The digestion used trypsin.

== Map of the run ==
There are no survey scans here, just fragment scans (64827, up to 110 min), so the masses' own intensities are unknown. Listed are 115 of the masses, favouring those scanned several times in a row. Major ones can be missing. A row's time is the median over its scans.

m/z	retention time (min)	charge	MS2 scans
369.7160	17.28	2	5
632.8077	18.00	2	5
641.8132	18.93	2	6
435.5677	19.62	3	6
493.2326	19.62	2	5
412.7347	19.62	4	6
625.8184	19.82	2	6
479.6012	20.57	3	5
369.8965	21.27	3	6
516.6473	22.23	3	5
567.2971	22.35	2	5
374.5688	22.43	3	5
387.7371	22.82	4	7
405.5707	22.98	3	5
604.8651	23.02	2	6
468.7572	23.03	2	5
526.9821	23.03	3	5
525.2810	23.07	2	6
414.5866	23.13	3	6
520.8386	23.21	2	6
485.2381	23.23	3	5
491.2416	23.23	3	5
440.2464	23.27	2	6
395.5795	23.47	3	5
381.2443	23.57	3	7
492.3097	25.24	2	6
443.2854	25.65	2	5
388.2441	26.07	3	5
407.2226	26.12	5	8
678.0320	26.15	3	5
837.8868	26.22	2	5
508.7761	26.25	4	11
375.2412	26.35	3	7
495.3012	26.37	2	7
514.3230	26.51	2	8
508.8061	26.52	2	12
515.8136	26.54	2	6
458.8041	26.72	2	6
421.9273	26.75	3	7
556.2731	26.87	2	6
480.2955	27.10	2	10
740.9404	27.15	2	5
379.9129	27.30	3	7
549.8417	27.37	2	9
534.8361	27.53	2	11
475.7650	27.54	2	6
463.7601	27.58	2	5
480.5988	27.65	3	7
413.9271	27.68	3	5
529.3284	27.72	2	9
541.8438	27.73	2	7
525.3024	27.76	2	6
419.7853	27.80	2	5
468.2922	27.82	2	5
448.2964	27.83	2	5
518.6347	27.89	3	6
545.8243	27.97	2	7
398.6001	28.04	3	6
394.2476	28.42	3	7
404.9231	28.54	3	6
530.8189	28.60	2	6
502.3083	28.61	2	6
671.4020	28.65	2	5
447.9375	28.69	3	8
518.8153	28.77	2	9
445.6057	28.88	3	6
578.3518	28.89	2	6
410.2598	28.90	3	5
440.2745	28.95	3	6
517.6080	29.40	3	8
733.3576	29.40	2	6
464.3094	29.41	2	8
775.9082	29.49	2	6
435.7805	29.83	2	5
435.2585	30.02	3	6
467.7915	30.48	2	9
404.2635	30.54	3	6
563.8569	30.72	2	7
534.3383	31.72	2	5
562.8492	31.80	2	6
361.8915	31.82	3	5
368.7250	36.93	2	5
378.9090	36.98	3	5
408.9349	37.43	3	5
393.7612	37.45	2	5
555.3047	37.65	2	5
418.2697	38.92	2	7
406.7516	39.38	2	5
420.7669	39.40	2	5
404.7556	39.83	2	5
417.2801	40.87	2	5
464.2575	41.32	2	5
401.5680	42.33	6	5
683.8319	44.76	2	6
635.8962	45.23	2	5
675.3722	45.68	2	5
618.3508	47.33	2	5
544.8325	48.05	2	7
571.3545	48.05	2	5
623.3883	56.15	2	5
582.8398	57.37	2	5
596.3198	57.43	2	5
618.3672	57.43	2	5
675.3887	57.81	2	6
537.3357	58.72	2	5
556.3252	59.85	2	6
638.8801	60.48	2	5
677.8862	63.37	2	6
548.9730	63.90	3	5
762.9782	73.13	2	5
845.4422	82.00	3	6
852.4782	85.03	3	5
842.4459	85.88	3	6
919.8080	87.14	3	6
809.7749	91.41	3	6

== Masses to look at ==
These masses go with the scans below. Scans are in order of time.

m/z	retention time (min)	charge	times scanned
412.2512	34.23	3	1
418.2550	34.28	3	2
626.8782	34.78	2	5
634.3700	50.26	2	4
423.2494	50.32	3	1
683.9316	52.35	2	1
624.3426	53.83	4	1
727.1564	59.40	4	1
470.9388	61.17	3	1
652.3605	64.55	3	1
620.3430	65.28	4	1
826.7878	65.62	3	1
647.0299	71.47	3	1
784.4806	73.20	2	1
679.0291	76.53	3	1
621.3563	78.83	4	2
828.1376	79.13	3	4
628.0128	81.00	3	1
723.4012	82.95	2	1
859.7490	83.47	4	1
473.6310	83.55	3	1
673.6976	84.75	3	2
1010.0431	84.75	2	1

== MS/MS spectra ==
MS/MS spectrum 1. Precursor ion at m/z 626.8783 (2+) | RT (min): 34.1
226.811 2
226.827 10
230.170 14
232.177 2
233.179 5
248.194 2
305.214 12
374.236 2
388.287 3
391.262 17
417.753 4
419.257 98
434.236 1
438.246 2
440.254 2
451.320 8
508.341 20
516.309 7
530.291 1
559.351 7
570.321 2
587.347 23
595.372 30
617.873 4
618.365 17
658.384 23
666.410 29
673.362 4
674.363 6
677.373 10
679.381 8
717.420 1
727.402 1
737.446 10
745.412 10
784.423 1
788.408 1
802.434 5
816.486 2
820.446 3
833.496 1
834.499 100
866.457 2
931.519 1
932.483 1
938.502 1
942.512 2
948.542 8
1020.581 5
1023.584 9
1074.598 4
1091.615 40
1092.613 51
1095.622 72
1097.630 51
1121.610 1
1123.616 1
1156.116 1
Candidate: [+304.2071]-NPAASGK[+304.2071]
Confidence: near certain, 99%
Marked peaks: 834.499 [y6] | 419.257 [b1] | 595.372 [y3] | 666.410 [y4] | 658.384 [b4] | 587.347 [b3] | 508.341 [y2] | 391.262 [a1] | 618.365 [precursor-NH3^2] | 305.214 [cleaved tag] | 745.412 [b5] | 737.446 [y5] | 451.320 [y1] | 516.309 [b2] | 559.351 [a3] | 802.434 [b6] | 617.873 [precursor-H2O^2] | 417.753 [y6^2] | 816.486 [y6-H2O] | 570.321 [b3-NH3] | 717.420 [a5] | 727.402 [b5-H2O] | 784.423 [b6-H2O]

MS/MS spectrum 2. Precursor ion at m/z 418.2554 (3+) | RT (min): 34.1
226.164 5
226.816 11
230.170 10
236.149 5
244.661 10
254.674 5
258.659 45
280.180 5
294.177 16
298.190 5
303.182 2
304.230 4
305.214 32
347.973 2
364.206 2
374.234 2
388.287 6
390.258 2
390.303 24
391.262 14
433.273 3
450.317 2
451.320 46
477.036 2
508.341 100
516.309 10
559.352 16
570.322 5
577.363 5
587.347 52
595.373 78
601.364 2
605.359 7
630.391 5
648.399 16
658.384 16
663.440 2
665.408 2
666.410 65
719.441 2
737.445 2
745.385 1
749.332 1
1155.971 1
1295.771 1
The same neutral mass as scan 1, at another charge and at about the same time. Recurring here: that scan's b2, b3, b4, y1, y2, y3, y4 and y5.
Candidate: [+304.2071]-NPAASGK[+304.2071]
Confidence: near certain, 99%
Marked peaks: 508.341 [y2] | 595.373 [y3] | 666.410 [y4] | 587.347 [b3] | 451.320 [y1] | 305.214 [cleaved tag] | 648.399 [y4-H2O] | 559.352 [a3] | 658.384 [b4] | 391.262 [a1] | 516.309 [b2] | 577.363 [y3-H2O] | 570.322 [b3-NH3] | 226.164 [y1^2] | 254.674 [y2^2] | 630.391 [a4] | 298.190 [y3^2] | 737.445 [y5] | 719.441 [y5-H2O]

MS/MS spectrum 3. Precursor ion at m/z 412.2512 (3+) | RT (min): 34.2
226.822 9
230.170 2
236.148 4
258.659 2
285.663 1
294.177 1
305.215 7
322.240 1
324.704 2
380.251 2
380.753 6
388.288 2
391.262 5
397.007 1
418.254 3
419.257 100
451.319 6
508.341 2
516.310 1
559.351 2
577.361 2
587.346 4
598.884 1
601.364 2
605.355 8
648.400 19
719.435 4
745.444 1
Compared with scan 1, this peptide measures about 18.01 Da lighter. Recurring here: scan 1's b1, b2, b3, y1 and y2. Shifted by that mass: that scan's y3 to 577.361, y4 to 648.400, y5 to 719.435.
Candidate: [+304.2071]-NPAAS[-18.0106]GK[+304.2071]
Confidence: very likely, 90%
Marked peaks: 419.257 [b1] | 648.400 [y4] | 305.215 [cleaved tag] | 451.319 [y1] | 391.262 [a1] | 587.346 [b3] | 719.435 [y5] | 559.351 [a3] | 508.341 [y2] | 324.704 [y4^2] | 577.361 [y3] | 516.310 [b2]

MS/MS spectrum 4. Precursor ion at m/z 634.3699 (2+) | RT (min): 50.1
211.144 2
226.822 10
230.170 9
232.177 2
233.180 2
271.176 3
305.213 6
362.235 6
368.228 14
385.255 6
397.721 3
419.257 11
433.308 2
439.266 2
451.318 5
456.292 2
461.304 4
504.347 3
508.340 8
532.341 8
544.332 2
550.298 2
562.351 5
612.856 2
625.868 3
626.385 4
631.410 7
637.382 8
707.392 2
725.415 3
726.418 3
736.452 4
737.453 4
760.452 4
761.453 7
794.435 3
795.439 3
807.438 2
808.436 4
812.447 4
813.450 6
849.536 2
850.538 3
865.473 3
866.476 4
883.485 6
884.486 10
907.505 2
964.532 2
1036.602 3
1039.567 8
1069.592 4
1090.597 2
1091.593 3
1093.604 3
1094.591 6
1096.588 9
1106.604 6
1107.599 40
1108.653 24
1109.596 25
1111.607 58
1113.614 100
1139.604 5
Candidate: [+304.2071]-GVTYSAPLR
Confidence: very likely, 90%
Marked peaks: 368.228 [y3-NH3] | 883.485 [b6] | 305.213 [cleaved tag] | 362.235 [b1] | 385.255 [y3] | 562.351 [b3] | 812.447 [b5] | 461.304 [b2] | 865.473 [b6-H2O] | 794.435 [b5-H2O] | 725.415 [b4] | 271.176 [y2-NH3] | 439.266 [y4-NH3] | 433.308 [a2] | 807.438 [y7] | 456.292 [y4]

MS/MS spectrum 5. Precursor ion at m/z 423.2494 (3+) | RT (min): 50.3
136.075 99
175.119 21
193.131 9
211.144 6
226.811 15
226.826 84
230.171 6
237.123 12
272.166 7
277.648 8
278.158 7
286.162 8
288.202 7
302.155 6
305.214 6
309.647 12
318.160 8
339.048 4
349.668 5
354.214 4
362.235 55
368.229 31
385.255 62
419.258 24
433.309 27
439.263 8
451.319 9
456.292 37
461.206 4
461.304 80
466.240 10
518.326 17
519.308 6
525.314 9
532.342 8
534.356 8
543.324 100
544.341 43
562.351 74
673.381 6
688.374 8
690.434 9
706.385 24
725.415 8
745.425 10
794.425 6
The same neutral mass as scan 4, in a different charge state and at about the same time. Shared peaks include scan 4's b1, b2, b3, b4, y3 and y4.
Candidate: [+304.2071]-GVTYSAPLR
Confidence: near certain, 99%
Marked peaks: 543.324 [y5] | 136.075 [Imm-Y] | 461.304 [b2] | 562.351 [b3] | 385.255 [y3] | 362.235 [b1] | 544.341 [b3-H2O] | 456.292 [y4] | 368.229 [y3-NH3] | 433.309 [a2] | 706.385 [y6] | 175.119 [y1] | 193.131 [y3^2] | 525.314 [y5-H2O] | 688.374 [y6-H2O] | 725.415 [b4] | 534.356 [a3] | 439.263 [y4-NH3] | 288.202 [y2] | 272.166 [y5^2] | 305.214 [cleaved tag] | 211.144 [internal PL]

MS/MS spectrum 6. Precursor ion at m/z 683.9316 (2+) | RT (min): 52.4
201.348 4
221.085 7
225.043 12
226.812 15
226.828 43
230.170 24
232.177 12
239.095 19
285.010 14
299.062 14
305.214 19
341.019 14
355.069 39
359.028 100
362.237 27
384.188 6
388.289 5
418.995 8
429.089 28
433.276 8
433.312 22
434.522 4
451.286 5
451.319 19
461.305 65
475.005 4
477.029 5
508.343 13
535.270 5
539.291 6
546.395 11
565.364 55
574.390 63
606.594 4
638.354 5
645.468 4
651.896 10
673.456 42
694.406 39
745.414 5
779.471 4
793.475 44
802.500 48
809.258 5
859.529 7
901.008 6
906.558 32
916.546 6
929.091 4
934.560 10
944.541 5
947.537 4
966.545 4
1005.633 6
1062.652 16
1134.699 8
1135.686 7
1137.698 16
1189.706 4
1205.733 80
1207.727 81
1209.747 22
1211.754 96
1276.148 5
Candidate: [+304.2071]-GVIVEGGK[+304.2071]
Confidence: near certain, 99%
Marked peaks: 461.305 [b2] | 574.390 [b3] | 565.364 [y3] | 802.500 [b5] | 793.475 [y5] | 673.456 [b4] | 694.406 [y4] | 906.558 [y6] | 362.237 [b1] | 433.312 [a2] | 305.214 [cleaved tag] | 451.319 [y1] | 508.343 [y2] | 546.395 [a3] | 859.529 [b6] | 916.546 [b7] | 1005.633 [y7] | 645.468 [a4]

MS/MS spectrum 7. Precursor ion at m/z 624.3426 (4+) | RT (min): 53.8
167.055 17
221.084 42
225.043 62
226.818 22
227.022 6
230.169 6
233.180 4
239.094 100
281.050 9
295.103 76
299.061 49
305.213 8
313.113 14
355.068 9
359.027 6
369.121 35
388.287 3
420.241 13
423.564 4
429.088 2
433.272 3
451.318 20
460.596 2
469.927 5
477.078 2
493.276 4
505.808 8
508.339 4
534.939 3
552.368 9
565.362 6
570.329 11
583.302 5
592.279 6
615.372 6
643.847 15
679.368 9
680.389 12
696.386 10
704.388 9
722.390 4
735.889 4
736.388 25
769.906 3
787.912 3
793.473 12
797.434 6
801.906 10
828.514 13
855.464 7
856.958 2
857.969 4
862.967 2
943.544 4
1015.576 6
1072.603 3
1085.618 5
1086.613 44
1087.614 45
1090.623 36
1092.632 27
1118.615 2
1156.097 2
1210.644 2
Candidate: [+304.2071]-K[+304.2071]GTDEM[+15.9949]ANMVIDNK[+304.2071]
Confidence: very likely, 90%
Marked peaks: 736.388 [b8^2] | 451.318 [y1] | 643.847 [b6^2] | 680.389 [y3] | 793.473 [y4] | 570.329 [b5^2] | 801.906 [b9^2] | 679.368 [b7^2] | 305.213 [cleaved tag] | 505.808 [b4^2] | 565.362 [y2]

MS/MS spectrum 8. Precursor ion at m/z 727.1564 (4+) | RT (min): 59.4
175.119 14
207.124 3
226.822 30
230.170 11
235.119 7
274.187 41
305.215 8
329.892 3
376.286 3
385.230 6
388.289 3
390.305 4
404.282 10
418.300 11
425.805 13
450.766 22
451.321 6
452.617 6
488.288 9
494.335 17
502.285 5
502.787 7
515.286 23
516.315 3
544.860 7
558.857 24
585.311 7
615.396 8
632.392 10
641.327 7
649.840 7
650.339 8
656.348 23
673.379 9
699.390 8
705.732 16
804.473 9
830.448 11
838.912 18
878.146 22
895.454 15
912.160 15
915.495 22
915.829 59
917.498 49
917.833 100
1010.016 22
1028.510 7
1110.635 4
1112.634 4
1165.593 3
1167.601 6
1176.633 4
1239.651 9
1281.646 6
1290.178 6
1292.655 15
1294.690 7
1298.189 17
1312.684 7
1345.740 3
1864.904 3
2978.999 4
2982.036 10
Candidate: [+304.2071]-IK[+304.2071]HEIGSAYPGDEVREIEVR
Confidence: near certain, 99%
Marked peaks: 274.187 [y2] | 558.857 [b4^2] | 515.286 [y8^2] | 450.766 [y7^2] | 878.146 [b18^3] | 838.912 [y15^2] | 494.335 [b3^2] | 895.454 [y16^2] | 175.119 [y1] | 425.805 [b2^2] | 418.300 [b1] | 804.473 [b9^2] | 650.339 [y11^2+i] | 615.396 [b5^2] | 305.215 [cleaved tag] | 1028.510 [y18^2] | 649.840 [y11^2] | 641.327 [y11-NH3^2] | 1281.646 [y11-NH3] | 390.305 [a1] | 516.315 [y4] | 329.892 [b3^3]

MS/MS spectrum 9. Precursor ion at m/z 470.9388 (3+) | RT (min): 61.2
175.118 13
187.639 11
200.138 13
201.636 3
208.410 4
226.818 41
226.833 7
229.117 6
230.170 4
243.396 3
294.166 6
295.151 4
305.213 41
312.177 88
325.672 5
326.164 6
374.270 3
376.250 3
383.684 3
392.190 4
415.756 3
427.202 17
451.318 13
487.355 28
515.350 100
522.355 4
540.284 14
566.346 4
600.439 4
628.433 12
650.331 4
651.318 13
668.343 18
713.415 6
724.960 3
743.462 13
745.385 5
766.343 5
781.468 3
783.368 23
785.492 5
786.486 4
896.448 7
Candidate: [+304.2071]-PLLDQIDHR
Confidence: near certain, 99%
Marked peaks: 515.350 [b2] | 312.177 [y2] | 305.213 [cleaved tag] | 487.355 [a2] | 783.368 [y6] | 668.343 [y5] | 427.202 [y3] | 540.284 [y4] | 743.462 [b4] | 651.318 [y5-NH3] | 175.118 [y1] | 628.433 [b3] | 896.448 [y7] | 229.117 [internal LD] | 326.164 [y5-NH3^2] | 294.166 [y2-H2O] | 766.343 [y6-NH3] | 325.672 [y5-H2O^2] | 295.151 [y2-NH3] | 392.190 [y6^2] | 600.439 [a3] | 650.331 [y5-H2O] | 374.270 [a1]

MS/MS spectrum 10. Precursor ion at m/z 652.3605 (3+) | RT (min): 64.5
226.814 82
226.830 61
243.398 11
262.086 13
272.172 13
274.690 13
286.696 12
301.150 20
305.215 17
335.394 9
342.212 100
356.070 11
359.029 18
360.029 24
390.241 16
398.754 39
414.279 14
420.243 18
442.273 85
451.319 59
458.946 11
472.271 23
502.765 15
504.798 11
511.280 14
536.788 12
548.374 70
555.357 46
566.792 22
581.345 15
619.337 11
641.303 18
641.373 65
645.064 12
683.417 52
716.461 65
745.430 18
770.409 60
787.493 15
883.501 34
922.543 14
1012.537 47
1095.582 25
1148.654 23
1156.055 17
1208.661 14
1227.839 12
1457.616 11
Candidate: [+304.2071]-HLQIM[+15.9949]ELEGAQLPR
Confidence: near certain, 99%
Marked peaks: 342.212 [b3^2] | 442.273 [b1] | 641.373 [y6] | 770.409 [y7] | 683.417 [b3] | 1012.537 [y9] | 555.357 [b2] | 398.754 [b4^2] | 883.501 [y8] | 1095.582 [y10-CH4SO] | 472.271 [b5^2] | 305.215 [cleaved tag] | 390.241 [b4-NH3^2] | 414.279 [a1] | 1208.661 [y11-CH4SO] | 272.172 [y2] | 536.788 [b6^2]

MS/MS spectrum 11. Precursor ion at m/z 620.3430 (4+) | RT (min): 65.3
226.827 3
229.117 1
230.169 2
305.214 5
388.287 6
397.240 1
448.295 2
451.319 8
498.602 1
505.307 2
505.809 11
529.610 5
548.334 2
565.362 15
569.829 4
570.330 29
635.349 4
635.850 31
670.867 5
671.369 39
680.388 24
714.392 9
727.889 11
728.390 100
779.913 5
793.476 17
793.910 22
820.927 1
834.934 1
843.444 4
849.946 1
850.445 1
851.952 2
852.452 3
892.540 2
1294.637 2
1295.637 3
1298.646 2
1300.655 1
Against scan 7, this peptide measures about 16.00 Da lighter. Recurring here: that scan's b4^2, b5^2, y1, y2, y3 and y4. Shifted by that mass, divided by the ion's charge: that scan's b6^2 to 635.850, b7^2 to 671.369, b8^2 to 728.390, b9^2 to 793.910.
Candidate: [+304.2071]-K[+304.2071]GTDEMANMVIDNK[+304.2071]
Confidence: near certain, 99%
Marked peaks: 728.390 [b8^2] | 671.369 [b7^2] | 635.850 [b6^2] | 570.330 [b5^2] | 680.388 [y3] | 793.910 [b9^2] | 793.476 [y4] | 565.362 [y2] | 505.809 [b4^2] | 451.319 [y1] | 305.214 [cleaved tag] | 843.444 [b10^2] | 892.540 [y5] | 548.334 [y2-NH3] | 448.295 [b3^2] | 229.117 [internal ID] | 834.934 [b10-NH3^2] | 397.240 [y4^2]

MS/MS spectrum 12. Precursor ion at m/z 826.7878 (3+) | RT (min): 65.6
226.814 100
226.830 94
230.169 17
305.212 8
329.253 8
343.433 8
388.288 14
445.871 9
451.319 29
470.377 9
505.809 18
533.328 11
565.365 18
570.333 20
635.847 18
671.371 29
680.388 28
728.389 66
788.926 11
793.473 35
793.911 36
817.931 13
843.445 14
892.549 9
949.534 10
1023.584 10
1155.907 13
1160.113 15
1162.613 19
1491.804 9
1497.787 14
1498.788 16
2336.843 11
The same neutral mass as scan 11, at another charge and at about the same time. The peaks in common include that scan's b8^2, b9^2, b10^2, y1, y2, y3, y4 and y5.
Candidate: [+304.2071]-K[+304.2071]GTDEMANMVIDNK[+304.2071]
Confidence: near certain, 99%
Marked peaks: 728.389 [b8^2] | 793.911 [b9^2] | 793.473 [y4] | 671.371 [b7^2] | 451.319 [y1] | 680.388 [y3] | 570.333 [b5^2] | 635.847 [b6^2] | 505.809 [b4^2] | 565.365 [y2] | 843.445 [b10^2] | 1023.584 [y6] | 892.549 [y5] | 305.212 [cleaved tag]

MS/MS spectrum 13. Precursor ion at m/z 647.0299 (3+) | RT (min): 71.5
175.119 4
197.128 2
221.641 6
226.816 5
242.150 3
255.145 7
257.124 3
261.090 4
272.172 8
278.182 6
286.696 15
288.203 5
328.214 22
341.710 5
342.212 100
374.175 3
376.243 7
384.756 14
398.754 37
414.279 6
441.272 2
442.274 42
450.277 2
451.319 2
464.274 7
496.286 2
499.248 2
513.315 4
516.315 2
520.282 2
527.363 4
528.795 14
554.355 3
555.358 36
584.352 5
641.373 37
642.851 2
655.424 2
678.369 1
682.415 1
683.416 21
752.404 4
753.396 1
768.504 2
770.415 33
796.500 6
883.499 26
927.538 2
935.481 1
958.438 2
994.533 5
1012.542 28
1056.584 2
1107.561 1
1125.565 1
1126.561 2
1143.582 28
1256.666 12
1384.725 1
Compared with scan 10, the neutral mass is about 15.99 Da lighter. Shared peaks include scan 10's b3, b3^2, b4^2, y2, y6, y7, y8 and y9. Shifted by that mass, divided by the ion's charge: that scan's b5^2 to 464.274, b6^2 to 528.795.
Candidate: [+304.2071]-HLQIMELEGAQLPR
Confidence: near certain, 99%
Marked peaks: 342.212 [b3^2] | 442.274 [b1] | 398.754 [b4^2] | 641.373 [y6] | 555.358 [b2] | 770.415 [y7] | 1143.582 [y10] | 1012.542 [y9] | 883.499 [y8] | 683.416 [b3] | 528.795 [b6^2] | 1256.666 [y11] | 272.172 [y2] | 255.145 [y2-NH3] | 464.274 [b5^2] | 221.641 [b1^2] | 278.182 [b2^2] | 796.500 [b4] | 414.279 [a1] | 584.352 [y5] | 994.533 [y9-H2O] | 513.315 [y4] | 261.090 [internal ME] | 752.404 [y7-H2O] | 175.119 [y1] | 527.363 [a2] | 374.175 [internal IME] | 242.150 [internal LQ] | 257.124 [internal GAQ] | 520.282 [b6-NH3^2] | 1056.584 [b6] | 655.424 [a3] | 927.538 [b5] | 768.504 [a4] | 1126.561 [y10-NH3] | 496.286 [y4-NH3] | 1384.725 [y12] | 753.396 [y7-NH3] | 678.369 [b9^2] | 1125.565 [y10-H2O]

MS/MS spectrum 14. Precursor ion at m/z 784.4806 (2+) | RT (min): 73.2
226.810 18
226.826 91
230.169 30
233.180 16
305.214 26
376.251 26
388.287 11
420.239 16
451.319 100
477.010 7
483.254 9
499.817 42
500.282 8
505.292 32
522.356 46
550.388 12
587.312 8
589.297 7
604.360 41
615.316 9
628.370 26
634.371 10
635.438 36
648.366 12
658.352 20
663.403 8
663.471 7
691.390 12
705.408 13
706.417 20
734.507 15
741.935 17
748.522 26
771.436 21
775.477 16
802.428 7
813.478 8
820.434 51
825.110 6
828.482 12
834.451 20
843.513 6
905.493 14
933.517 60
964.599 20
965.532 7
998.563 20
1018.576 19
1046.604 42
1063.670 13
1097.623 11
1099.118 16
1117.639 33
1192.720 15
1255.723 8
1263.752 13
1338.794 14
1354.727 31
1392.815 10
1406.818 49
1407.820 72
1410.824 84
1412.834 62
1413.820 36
Candidate: [+304.2071]-AEVSELLAK[+304.2071]
Confidence: near certain, 99%
Marked peaks: 451.319 [y1] | 933.517 [b6] | 820.434 [b5] | 522.356 [y2] | 1046.604 [b7] | 604.360 [b3] | 635.438 [y3] | 1117.639 [b8] | 505.292 [b2] | 305.214 [cleaved tag] | 748.522 [y4] | 376.251 [b1] | 964.599 [y6] | 775.477 [precursor-H2O^2] | 1063.670 [y7] | 691.390 [b4] | 802.428 [b5-H2O]

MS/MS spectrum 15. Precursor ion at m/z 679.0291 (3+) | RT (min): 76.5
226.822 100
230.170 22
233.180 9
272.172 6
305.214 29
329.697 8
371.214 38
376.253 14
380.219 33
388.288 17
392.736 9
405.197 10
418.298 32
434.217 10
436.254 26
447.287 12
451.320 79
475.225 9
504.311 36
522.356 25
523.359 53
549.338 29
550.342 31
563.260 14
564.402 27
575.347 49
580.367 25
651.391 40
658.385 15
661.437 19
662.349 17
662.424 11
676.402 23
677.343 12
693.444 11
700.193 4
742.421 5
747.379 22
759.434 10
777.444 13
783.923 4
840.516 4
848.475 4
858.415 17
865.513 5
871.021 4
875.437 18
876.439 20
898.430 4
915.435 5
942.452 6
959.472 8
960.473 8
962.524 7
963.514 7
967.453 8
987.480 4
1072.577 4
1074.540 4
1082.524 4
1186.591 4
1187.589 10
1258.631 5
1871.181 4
Candidate: [+304.2071]-MPEM[+15.9949]TGVEFLEK[+304.2071]
Confidence: near certain, 99%
Marked peaks: 451.320 [y1] | 305.214 [cleaved tag] | 436.254 [b1] | 580.367 [y2] | 662.349 [b3] | 693.444 [y3] | 967.453 [b6] | 840.516 [y4]

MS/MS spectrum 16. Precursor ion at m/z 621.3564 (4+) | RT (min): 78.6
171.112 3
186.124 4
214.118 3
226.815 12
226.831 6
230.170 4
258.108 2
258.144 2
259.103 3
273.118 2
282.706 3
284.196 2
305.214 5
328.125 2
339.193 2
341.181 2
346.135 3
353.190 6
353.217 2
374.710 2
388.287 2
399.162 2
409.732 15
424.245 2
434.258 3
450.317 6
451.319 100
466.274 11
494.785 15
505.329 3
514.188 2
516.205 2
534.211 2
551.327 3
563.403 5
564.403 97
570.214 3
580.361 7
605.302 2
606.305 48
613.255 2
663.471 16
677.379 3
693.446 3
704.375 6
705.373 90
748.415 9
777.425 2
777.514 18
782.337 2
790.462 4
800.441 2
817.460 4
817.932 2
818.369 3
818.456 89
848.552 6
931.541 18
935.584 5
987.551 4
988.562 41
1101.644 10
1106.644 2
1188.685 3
Candidate: [+304.2071]-EGDVLLGISTSGNSANVIK[+304.2071]
Confidence: near certain, 99%
Marked peaks: 451.319 [y1] | 564.403 [y2] | 705.373 [b4] | 818.456 [b5] | 606.305 [b3] | 988.562 [b7] | 931.541 [b6] | 777.514 [y4] | 663.471 [y3] | 1101.644 [b8] | 848.552 [y5] | 935.584 [y6] | 305.214 [cleaved tag] | 790.462 [a5] | 186.124 [internal NV-CO] | 677.379 [a4] | 259.103 [internal SGN] | 434.258 [b1] | 346.135 [internal SGNS] | 1188.685 [b9] | 171.112 [internal LG] | 214.118 [internal NV] | 282.706 [y2^2] | 1106.644 [y8] | 273.118 [internal NSA] | 258.144 [internal GIS] | 284.196 [internal LLG] | 800.441 [b5-H2O]

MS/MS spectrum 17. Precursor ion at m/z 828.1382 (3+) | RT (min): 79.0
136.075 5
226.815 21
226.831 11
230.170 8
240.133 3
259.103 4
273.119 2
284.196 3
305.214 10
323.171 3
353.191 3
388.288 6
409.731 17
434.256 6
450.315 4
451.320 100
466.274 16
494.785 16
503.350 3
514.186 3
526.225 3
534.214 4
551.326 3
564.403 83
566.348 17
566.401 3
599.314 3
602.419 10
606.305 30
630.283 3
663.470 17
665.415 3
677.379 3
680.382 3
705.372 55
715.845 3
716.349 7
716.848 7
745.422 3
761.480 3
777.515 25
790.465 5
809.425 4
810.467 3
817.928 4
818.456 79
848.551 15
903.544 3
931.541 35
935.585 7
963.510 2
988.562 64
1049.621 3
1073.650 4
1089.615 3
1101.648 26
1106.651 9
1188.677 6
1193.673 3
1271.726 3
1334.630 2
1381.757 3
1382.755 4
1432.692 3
Same neutral mass as scan 16, in a different charge state and at about the same time. Shared peaks include that scan's b9, y1, y2, y3, y4, y5, y6 and y8.
Candidate: [+304.2071]-EGDVLLGISTSGNSANVIK[+304.2071]
Confidence: near certain, 99%
Marked peaks: 451.320 [y1] | 564.403 [y2] | 818.456 [b5] | 988.562 [b7] | 705.372 [b4] | 931.541 [b6] | 606.305 [b3] | 1101.648 [b8] | 777.515 [y4] | 663.470 [y3] | 848.551 [y5] | 305.214 [cleaved tag] | 1106.651 [y8] | 935.585 [y6] | 1188.677 [b9] | 434.256 [b1] | 790.465 [a5] | 1073.650 [a8] | 1382.755 [y11+i] | 259.103 [internal SGN] | 1381.757 [y11] | 1089.615 [y8-NH3] | 1049.621 [y7] | 1193.673 [y9] | 677.379 [a4] | 903.544 [a6] | 1271.726 [b10-H2O] | 284.196 [internal LLG] | 273.119 [internal NSA]

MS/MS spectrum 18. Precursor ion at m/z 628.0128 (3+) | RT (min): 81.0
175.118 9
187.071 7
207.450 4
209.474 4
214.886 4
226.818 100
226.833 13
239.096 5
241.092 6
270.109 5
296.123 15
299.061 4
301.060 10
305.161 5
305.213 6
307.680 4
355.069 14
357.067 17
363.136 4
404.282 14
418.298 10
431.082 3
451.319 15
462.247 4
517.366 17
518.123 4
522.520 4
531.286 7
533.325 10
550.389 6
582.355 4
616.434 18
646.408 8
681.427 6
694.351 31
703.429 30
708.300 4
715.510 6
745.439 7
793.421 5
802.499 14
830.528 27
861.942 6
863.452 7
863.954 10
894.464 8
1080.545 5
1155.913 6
Candidate: [+304.2071]-LDLGVGETVYGLGER
Confidence: near certain, 99%
Marked peaks: 694.351 [y6] | 703.429 [b4] | 802.499 [b5] | 533.325 [b2] | 418.298 [b1] | 175.118 [y1] | 646.408 [b3] | 894.464 [y8] | 531.286 [y5] | 305.213 [cleaved tag] | 793.421 [y7]

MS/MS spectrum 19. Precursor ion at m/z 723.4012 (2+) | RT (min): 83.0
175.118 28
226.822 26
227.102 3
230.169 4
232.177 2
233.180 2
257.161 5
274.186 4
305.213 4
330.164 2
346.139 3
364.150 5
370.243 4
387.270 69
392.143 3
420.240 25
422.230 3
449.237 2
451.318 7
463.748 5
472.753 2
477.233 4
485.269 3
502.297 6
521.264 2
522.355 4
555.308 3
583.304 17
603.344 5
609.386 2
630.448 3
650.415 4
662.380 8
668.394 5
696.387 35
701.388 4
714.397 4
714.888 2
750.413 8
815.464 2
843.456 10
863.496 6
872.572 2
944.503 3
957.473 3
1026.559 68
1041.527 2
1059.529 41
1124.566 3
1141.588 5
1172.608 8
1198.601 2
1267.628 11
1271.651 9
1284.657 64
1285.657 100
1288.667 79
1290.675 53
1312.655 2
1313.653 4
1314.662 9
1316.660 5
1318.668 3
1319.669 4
Candidate: [+304.2071]-DYIFTDLVR
Confidence: near certain, 99%
Marked peaks: 387.270 [y3] | 1026.559 [y8] | 1059.529 [b6] | 696.387 [b3] | 175.118 [y1] | 420.240 [b1] | 583.304 [b2] | 843.456 [b4] | 750.413 [y6] | 1172.608 [b7] | 863.496 [y7] | 502.297 [y4] | 257.161 [y2-NH3] | 364.150 [internal FTD] | 668.394 [a3] | 603.344 [y5] | 305.213 [cleaved tag] | 370.243 [y3-NH3] | 274.186 [y2] | 714.397 [precursor-H2O^2] | 477.233 [internal IFTD] | 485.269 [y4-NH3] | 555.308 [a2] | 944.503 [b5] | 346.139 [internal FTD-H2O] | 330.164 [internal TDL] | 815.464 [a4] | 714.888 [precursor-NH3^2] | 1041.527 [b6-H2O]

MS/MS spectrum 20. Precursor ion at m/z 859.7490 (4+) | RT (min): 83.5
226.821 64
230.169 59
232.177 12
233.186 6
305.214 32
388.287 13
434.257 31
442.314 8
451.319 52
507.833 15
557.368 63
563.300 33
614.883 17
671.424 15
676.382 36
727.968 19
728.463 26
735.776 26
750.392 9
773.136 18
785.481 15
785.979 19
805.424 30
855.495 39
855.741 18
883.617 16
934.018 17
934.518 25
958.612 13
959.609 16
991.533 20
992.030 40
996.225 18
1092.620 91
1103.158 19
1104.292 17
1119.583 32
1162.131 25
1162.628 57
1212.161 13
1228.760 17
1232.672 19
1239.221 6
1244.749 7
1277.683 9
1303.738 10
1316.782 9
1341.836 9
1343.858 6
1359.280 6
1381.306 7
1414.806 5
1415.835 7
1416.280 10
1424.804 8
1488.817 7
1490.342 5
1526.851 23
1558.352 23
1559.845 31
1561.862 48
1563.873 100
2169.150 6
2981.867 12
Candidate: [+304.2071]-EEIEGSGILSK[+304.2071]DDIIDVMK[+304.2071]K[+304.2071]
Confidence: near certain, 99%
Marked peaks: 557.368 [y4^2] | 1162.628 [b16^2+i] | 451.319 [y1] | 992.030 [b13^2+i] | 855.495 [precursor-NH3^4] | 676.382 [b3] | 563.300 [b2] | 1119.583 [b8] | 305.214 [cleaved tag] | 434.257 [b1] | 805.424 [b4] | 934.518 [b12^2+i] | 1162.131 [b16^2] | 991.533 [b13^2] | 785.979 [y8^2+i] | 727.968 [y7^2] | 1232.672 [b9] | 855.741 [precursor-NH3^4+i] | 773.136 [y12^3] | 614.883 [y5^2] | 1228.760 [y5] | 934.018 [b12^2] | 883.617 [y2] | 785.481 [y8^2] | 507.833 [y3^2] | 671.424 [y6^2] | 1341.836 [y6] | 750.392 [internal SK[+304.2071]DD] | 442.314 [y2^2]

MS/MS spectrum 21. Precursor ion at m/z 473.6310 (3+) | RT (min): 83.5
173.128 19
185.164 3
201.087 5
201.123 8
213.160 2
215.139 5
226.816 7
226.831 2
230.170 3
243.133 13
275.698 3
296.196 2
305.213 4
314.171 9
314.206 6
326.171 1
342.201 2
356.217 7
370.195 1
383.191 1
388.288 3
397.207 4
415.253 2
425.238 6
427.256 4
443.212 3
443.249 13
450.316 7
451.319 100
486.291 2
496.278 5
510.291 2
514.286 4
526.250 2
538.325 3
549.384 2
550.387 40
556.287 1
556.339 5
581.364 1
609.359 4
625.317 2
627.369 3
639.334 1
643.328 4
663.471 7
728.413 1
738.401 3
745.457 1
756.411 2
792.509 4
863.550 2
Candidate: TVLEIAELVK[+304.2071]
Confidence: near certain, 99%
Marked peaks: 451.319 [y1] | 550.387 [y2] | 173.128 [a2] | 443.249 [b4] | 243.133 [internal LE] | 314.171 [internal EIA] | 201.123 [b2] | 663.471 [y3] | 356.217 [internal LEI] | 314.206 [b3] | 425.238 [b4-H2O] | 215.139 [internal LE-CO] | 556.339 [b5] | 201.087 [internal AE] | 609.359 [b6-H2O] | 305.213 [cleaved tag] | 427.256 [internal LEIA] | 792.509 [y4] | 627.369 [b6] | 538.325 [b5-H2O] | 738.401 [b7-H2O] | 275.698 [y2^2] | 443.212 [internal EIAE] | 185.164 [internal VL-CO] | 342.201 [internal VLE] | 863.550 [y5] | 296.196 [b3-H2O] | 756.411 [b7] | 415.253 [a4] | 213.160 [internal VL] | 728.413 [a7]

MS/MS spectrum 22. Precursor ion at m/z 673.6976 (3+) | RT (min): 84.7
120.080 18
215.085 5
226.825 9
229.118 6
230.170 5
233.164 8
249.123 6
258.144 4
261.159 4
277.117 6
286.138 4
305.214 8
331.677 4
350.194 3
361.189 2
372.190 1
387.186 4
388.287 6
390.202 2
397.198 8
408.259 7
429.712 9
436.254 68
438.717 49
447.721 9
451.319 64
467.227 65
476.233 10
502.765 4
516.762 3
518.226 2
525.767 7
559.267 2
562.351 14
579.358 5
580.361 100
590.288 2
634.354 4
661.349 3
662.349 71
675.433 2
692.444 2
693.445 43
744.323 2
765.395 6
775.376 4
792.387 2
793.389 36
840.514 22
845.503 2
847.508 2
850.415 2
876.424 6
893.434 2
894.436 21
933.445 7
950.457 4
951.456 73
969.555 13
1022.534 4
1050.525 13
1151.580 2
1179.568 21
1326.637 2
Against scan 15, this peptide measures about 15.99 Da lighter. Shared peaks include scan 15's b1, b3, y1, y2, y3 and y4. Shifted by that mass: scan 15's b6 to 951.456.
Candidate: [+304.2071]-MPEMTGVEFLEK[+304.2071]
Confidence: near certain, 99%
Marked peaks: 580.361 [y2] | 951.456 [b6] | 662.349 [b3] | 436.254 [b1] | 451.319 [y1] | 693.445 [y3] | 793.389 [b4] | 840.514 [y4] | 1179.568 [b8] | 894.436 [b5] | 120.080 [Imm-F] | 562.351 [y2-H2O] | 969.555 [y5] | 1050.525 [b7] | 233.164 [internal FL-CO] | 305.214 [cleaved tag] | 933.445 [b6-H2O] | 408.259 [a1] | 229.118 [internal VE] | 277.117 [internal EF] | 249.123 [internal EF-CO] | 876.424 [b5-H2O] | 765.395 [a4] | 775.376 [b4-H2O] | 286.138 [internal GVE] | 387.186 [internal TGVE] | 634.354 [a3] | 258.144 [internal TGV] | 261.159 [internal FL] | 1022.534 [a7] | 1326.637 [b9] | 1151.580 [a8] | 675.433 [y3-H2O] | 390.202 [internal EFL] | 372.190 [internal EFL-H2O]

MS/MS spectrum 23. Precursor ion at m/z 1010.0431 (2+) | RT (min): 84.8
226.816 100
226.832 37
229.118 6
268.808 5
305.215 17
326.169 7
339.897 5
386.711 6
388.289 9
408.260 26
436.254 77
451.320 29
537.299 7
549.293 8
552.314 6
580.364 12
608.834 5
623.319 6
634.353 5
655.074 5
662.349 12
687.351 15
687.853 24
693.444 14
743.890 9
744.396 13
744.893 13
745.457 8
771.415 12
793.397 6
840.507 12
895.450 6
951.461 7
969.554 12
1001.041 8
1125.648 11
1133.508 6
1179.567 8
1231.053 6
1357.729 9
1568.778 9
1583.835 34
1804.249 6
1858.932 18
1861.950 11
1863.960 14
Same neutral mass as scan 22, at another charge and at about the same time. Shared peaks include that scan's b4, b6, b8, y1, y2, y3, y4 and y5.
Candidate: [+304.2071]-MPEMTGVEFLEK[+304.2071]
Confidence: near certain, 99%
Marked peaks: 436.254 [b1] | 1583.835 [y11] | 451.320 [y1] | 408.260 [a1] | 305.215 [cleaved tag] | 693.444 [y3] | 744.893 [y10^2+2i] | 744.396 [y10^2+i] | 662.349 [b3] | 969.554 [y5] | 580.364 [y2] | 840.507 [y4] | 1125.648 [y7] | 1357.729 [y9] | 743.890 [y10^2] | 1568.778 [b11] | 1179.567 [b8] | 1001.041 [precursor-H2O^2] | 951.461 [b6] | 793.397 [b4] | 229.118 [internal VE] | 634.353 [a3]

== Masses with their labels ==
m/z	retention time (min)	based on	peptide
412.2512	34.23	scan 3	[+304.2071]-NPAAS[-18.0106]GK[+304.2071]
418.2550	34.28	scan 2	[+304.2071]-NPAASGK[+304.2071]
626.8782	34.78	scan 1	[+304.2071]-NPAASGK[+304.2071]
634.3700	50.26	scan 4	[+304.2071]-GVTYSAPLR
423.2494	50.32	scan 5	[+304.2071]-GVTYSAPLR
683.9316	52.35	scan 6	[+304.2071]-GVIVEGGK[+304.2071]
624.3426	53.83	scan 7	[+304.2071]-K[+304.2071]GTDEM[+15.9949]ANMVIDNK[+304.2071]
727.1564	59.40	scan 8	[+304.2071]-IK[+304.2071]HEIGSAYPGDEVREIEVR
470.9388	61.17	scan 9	[+304.2071]-PLLDQIDHR
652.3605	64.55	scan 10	[+304.2071]-HLQIM[+15.9949]ELEGAQLPR
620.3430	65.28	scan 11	[+304.2071]-K[+304.2071]GTDEMANMVIDNK[+304.2071]
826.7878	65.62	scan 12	[+304.2071]-K[+304.2071]GTDEMANMVIDNK[+304.2071]
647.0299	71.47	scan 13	[+304.2071]-HLQIMELEGAQLPR
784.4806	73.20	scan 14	[+304.2071]-AEVSELLAK[+304.2071]
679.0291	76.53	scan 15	[+304.2071]-MPEM[+15.9949]TGVEFLEK[+304.2071]
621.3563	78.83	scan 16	[+304.2071]-EGDVLLGISTSGNSANVIK[+304.2071]
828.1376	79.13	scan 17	[+304.2071]-EGDVLLGISTSGNSANVIK[+304.2071]
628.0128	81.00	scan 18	[+304.2071]-LDLGVGETVYGLGER
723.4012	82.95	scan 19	[+304.2071]-DYIFTDLVR
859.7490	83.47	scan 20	[+304.2071]-EEIEGSGILSK[+304.2071]DDIIDVMK[+304.2071]K[+304.2071]
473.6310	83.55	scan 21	TVLEIAELVK[+304.2071]
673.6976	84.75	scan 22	[+304.2071]-MPEMTGVEFLEK[+304.2071]
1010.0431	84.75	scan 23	[+304.2071]-MPEMTGVEFLEK[+304.2071]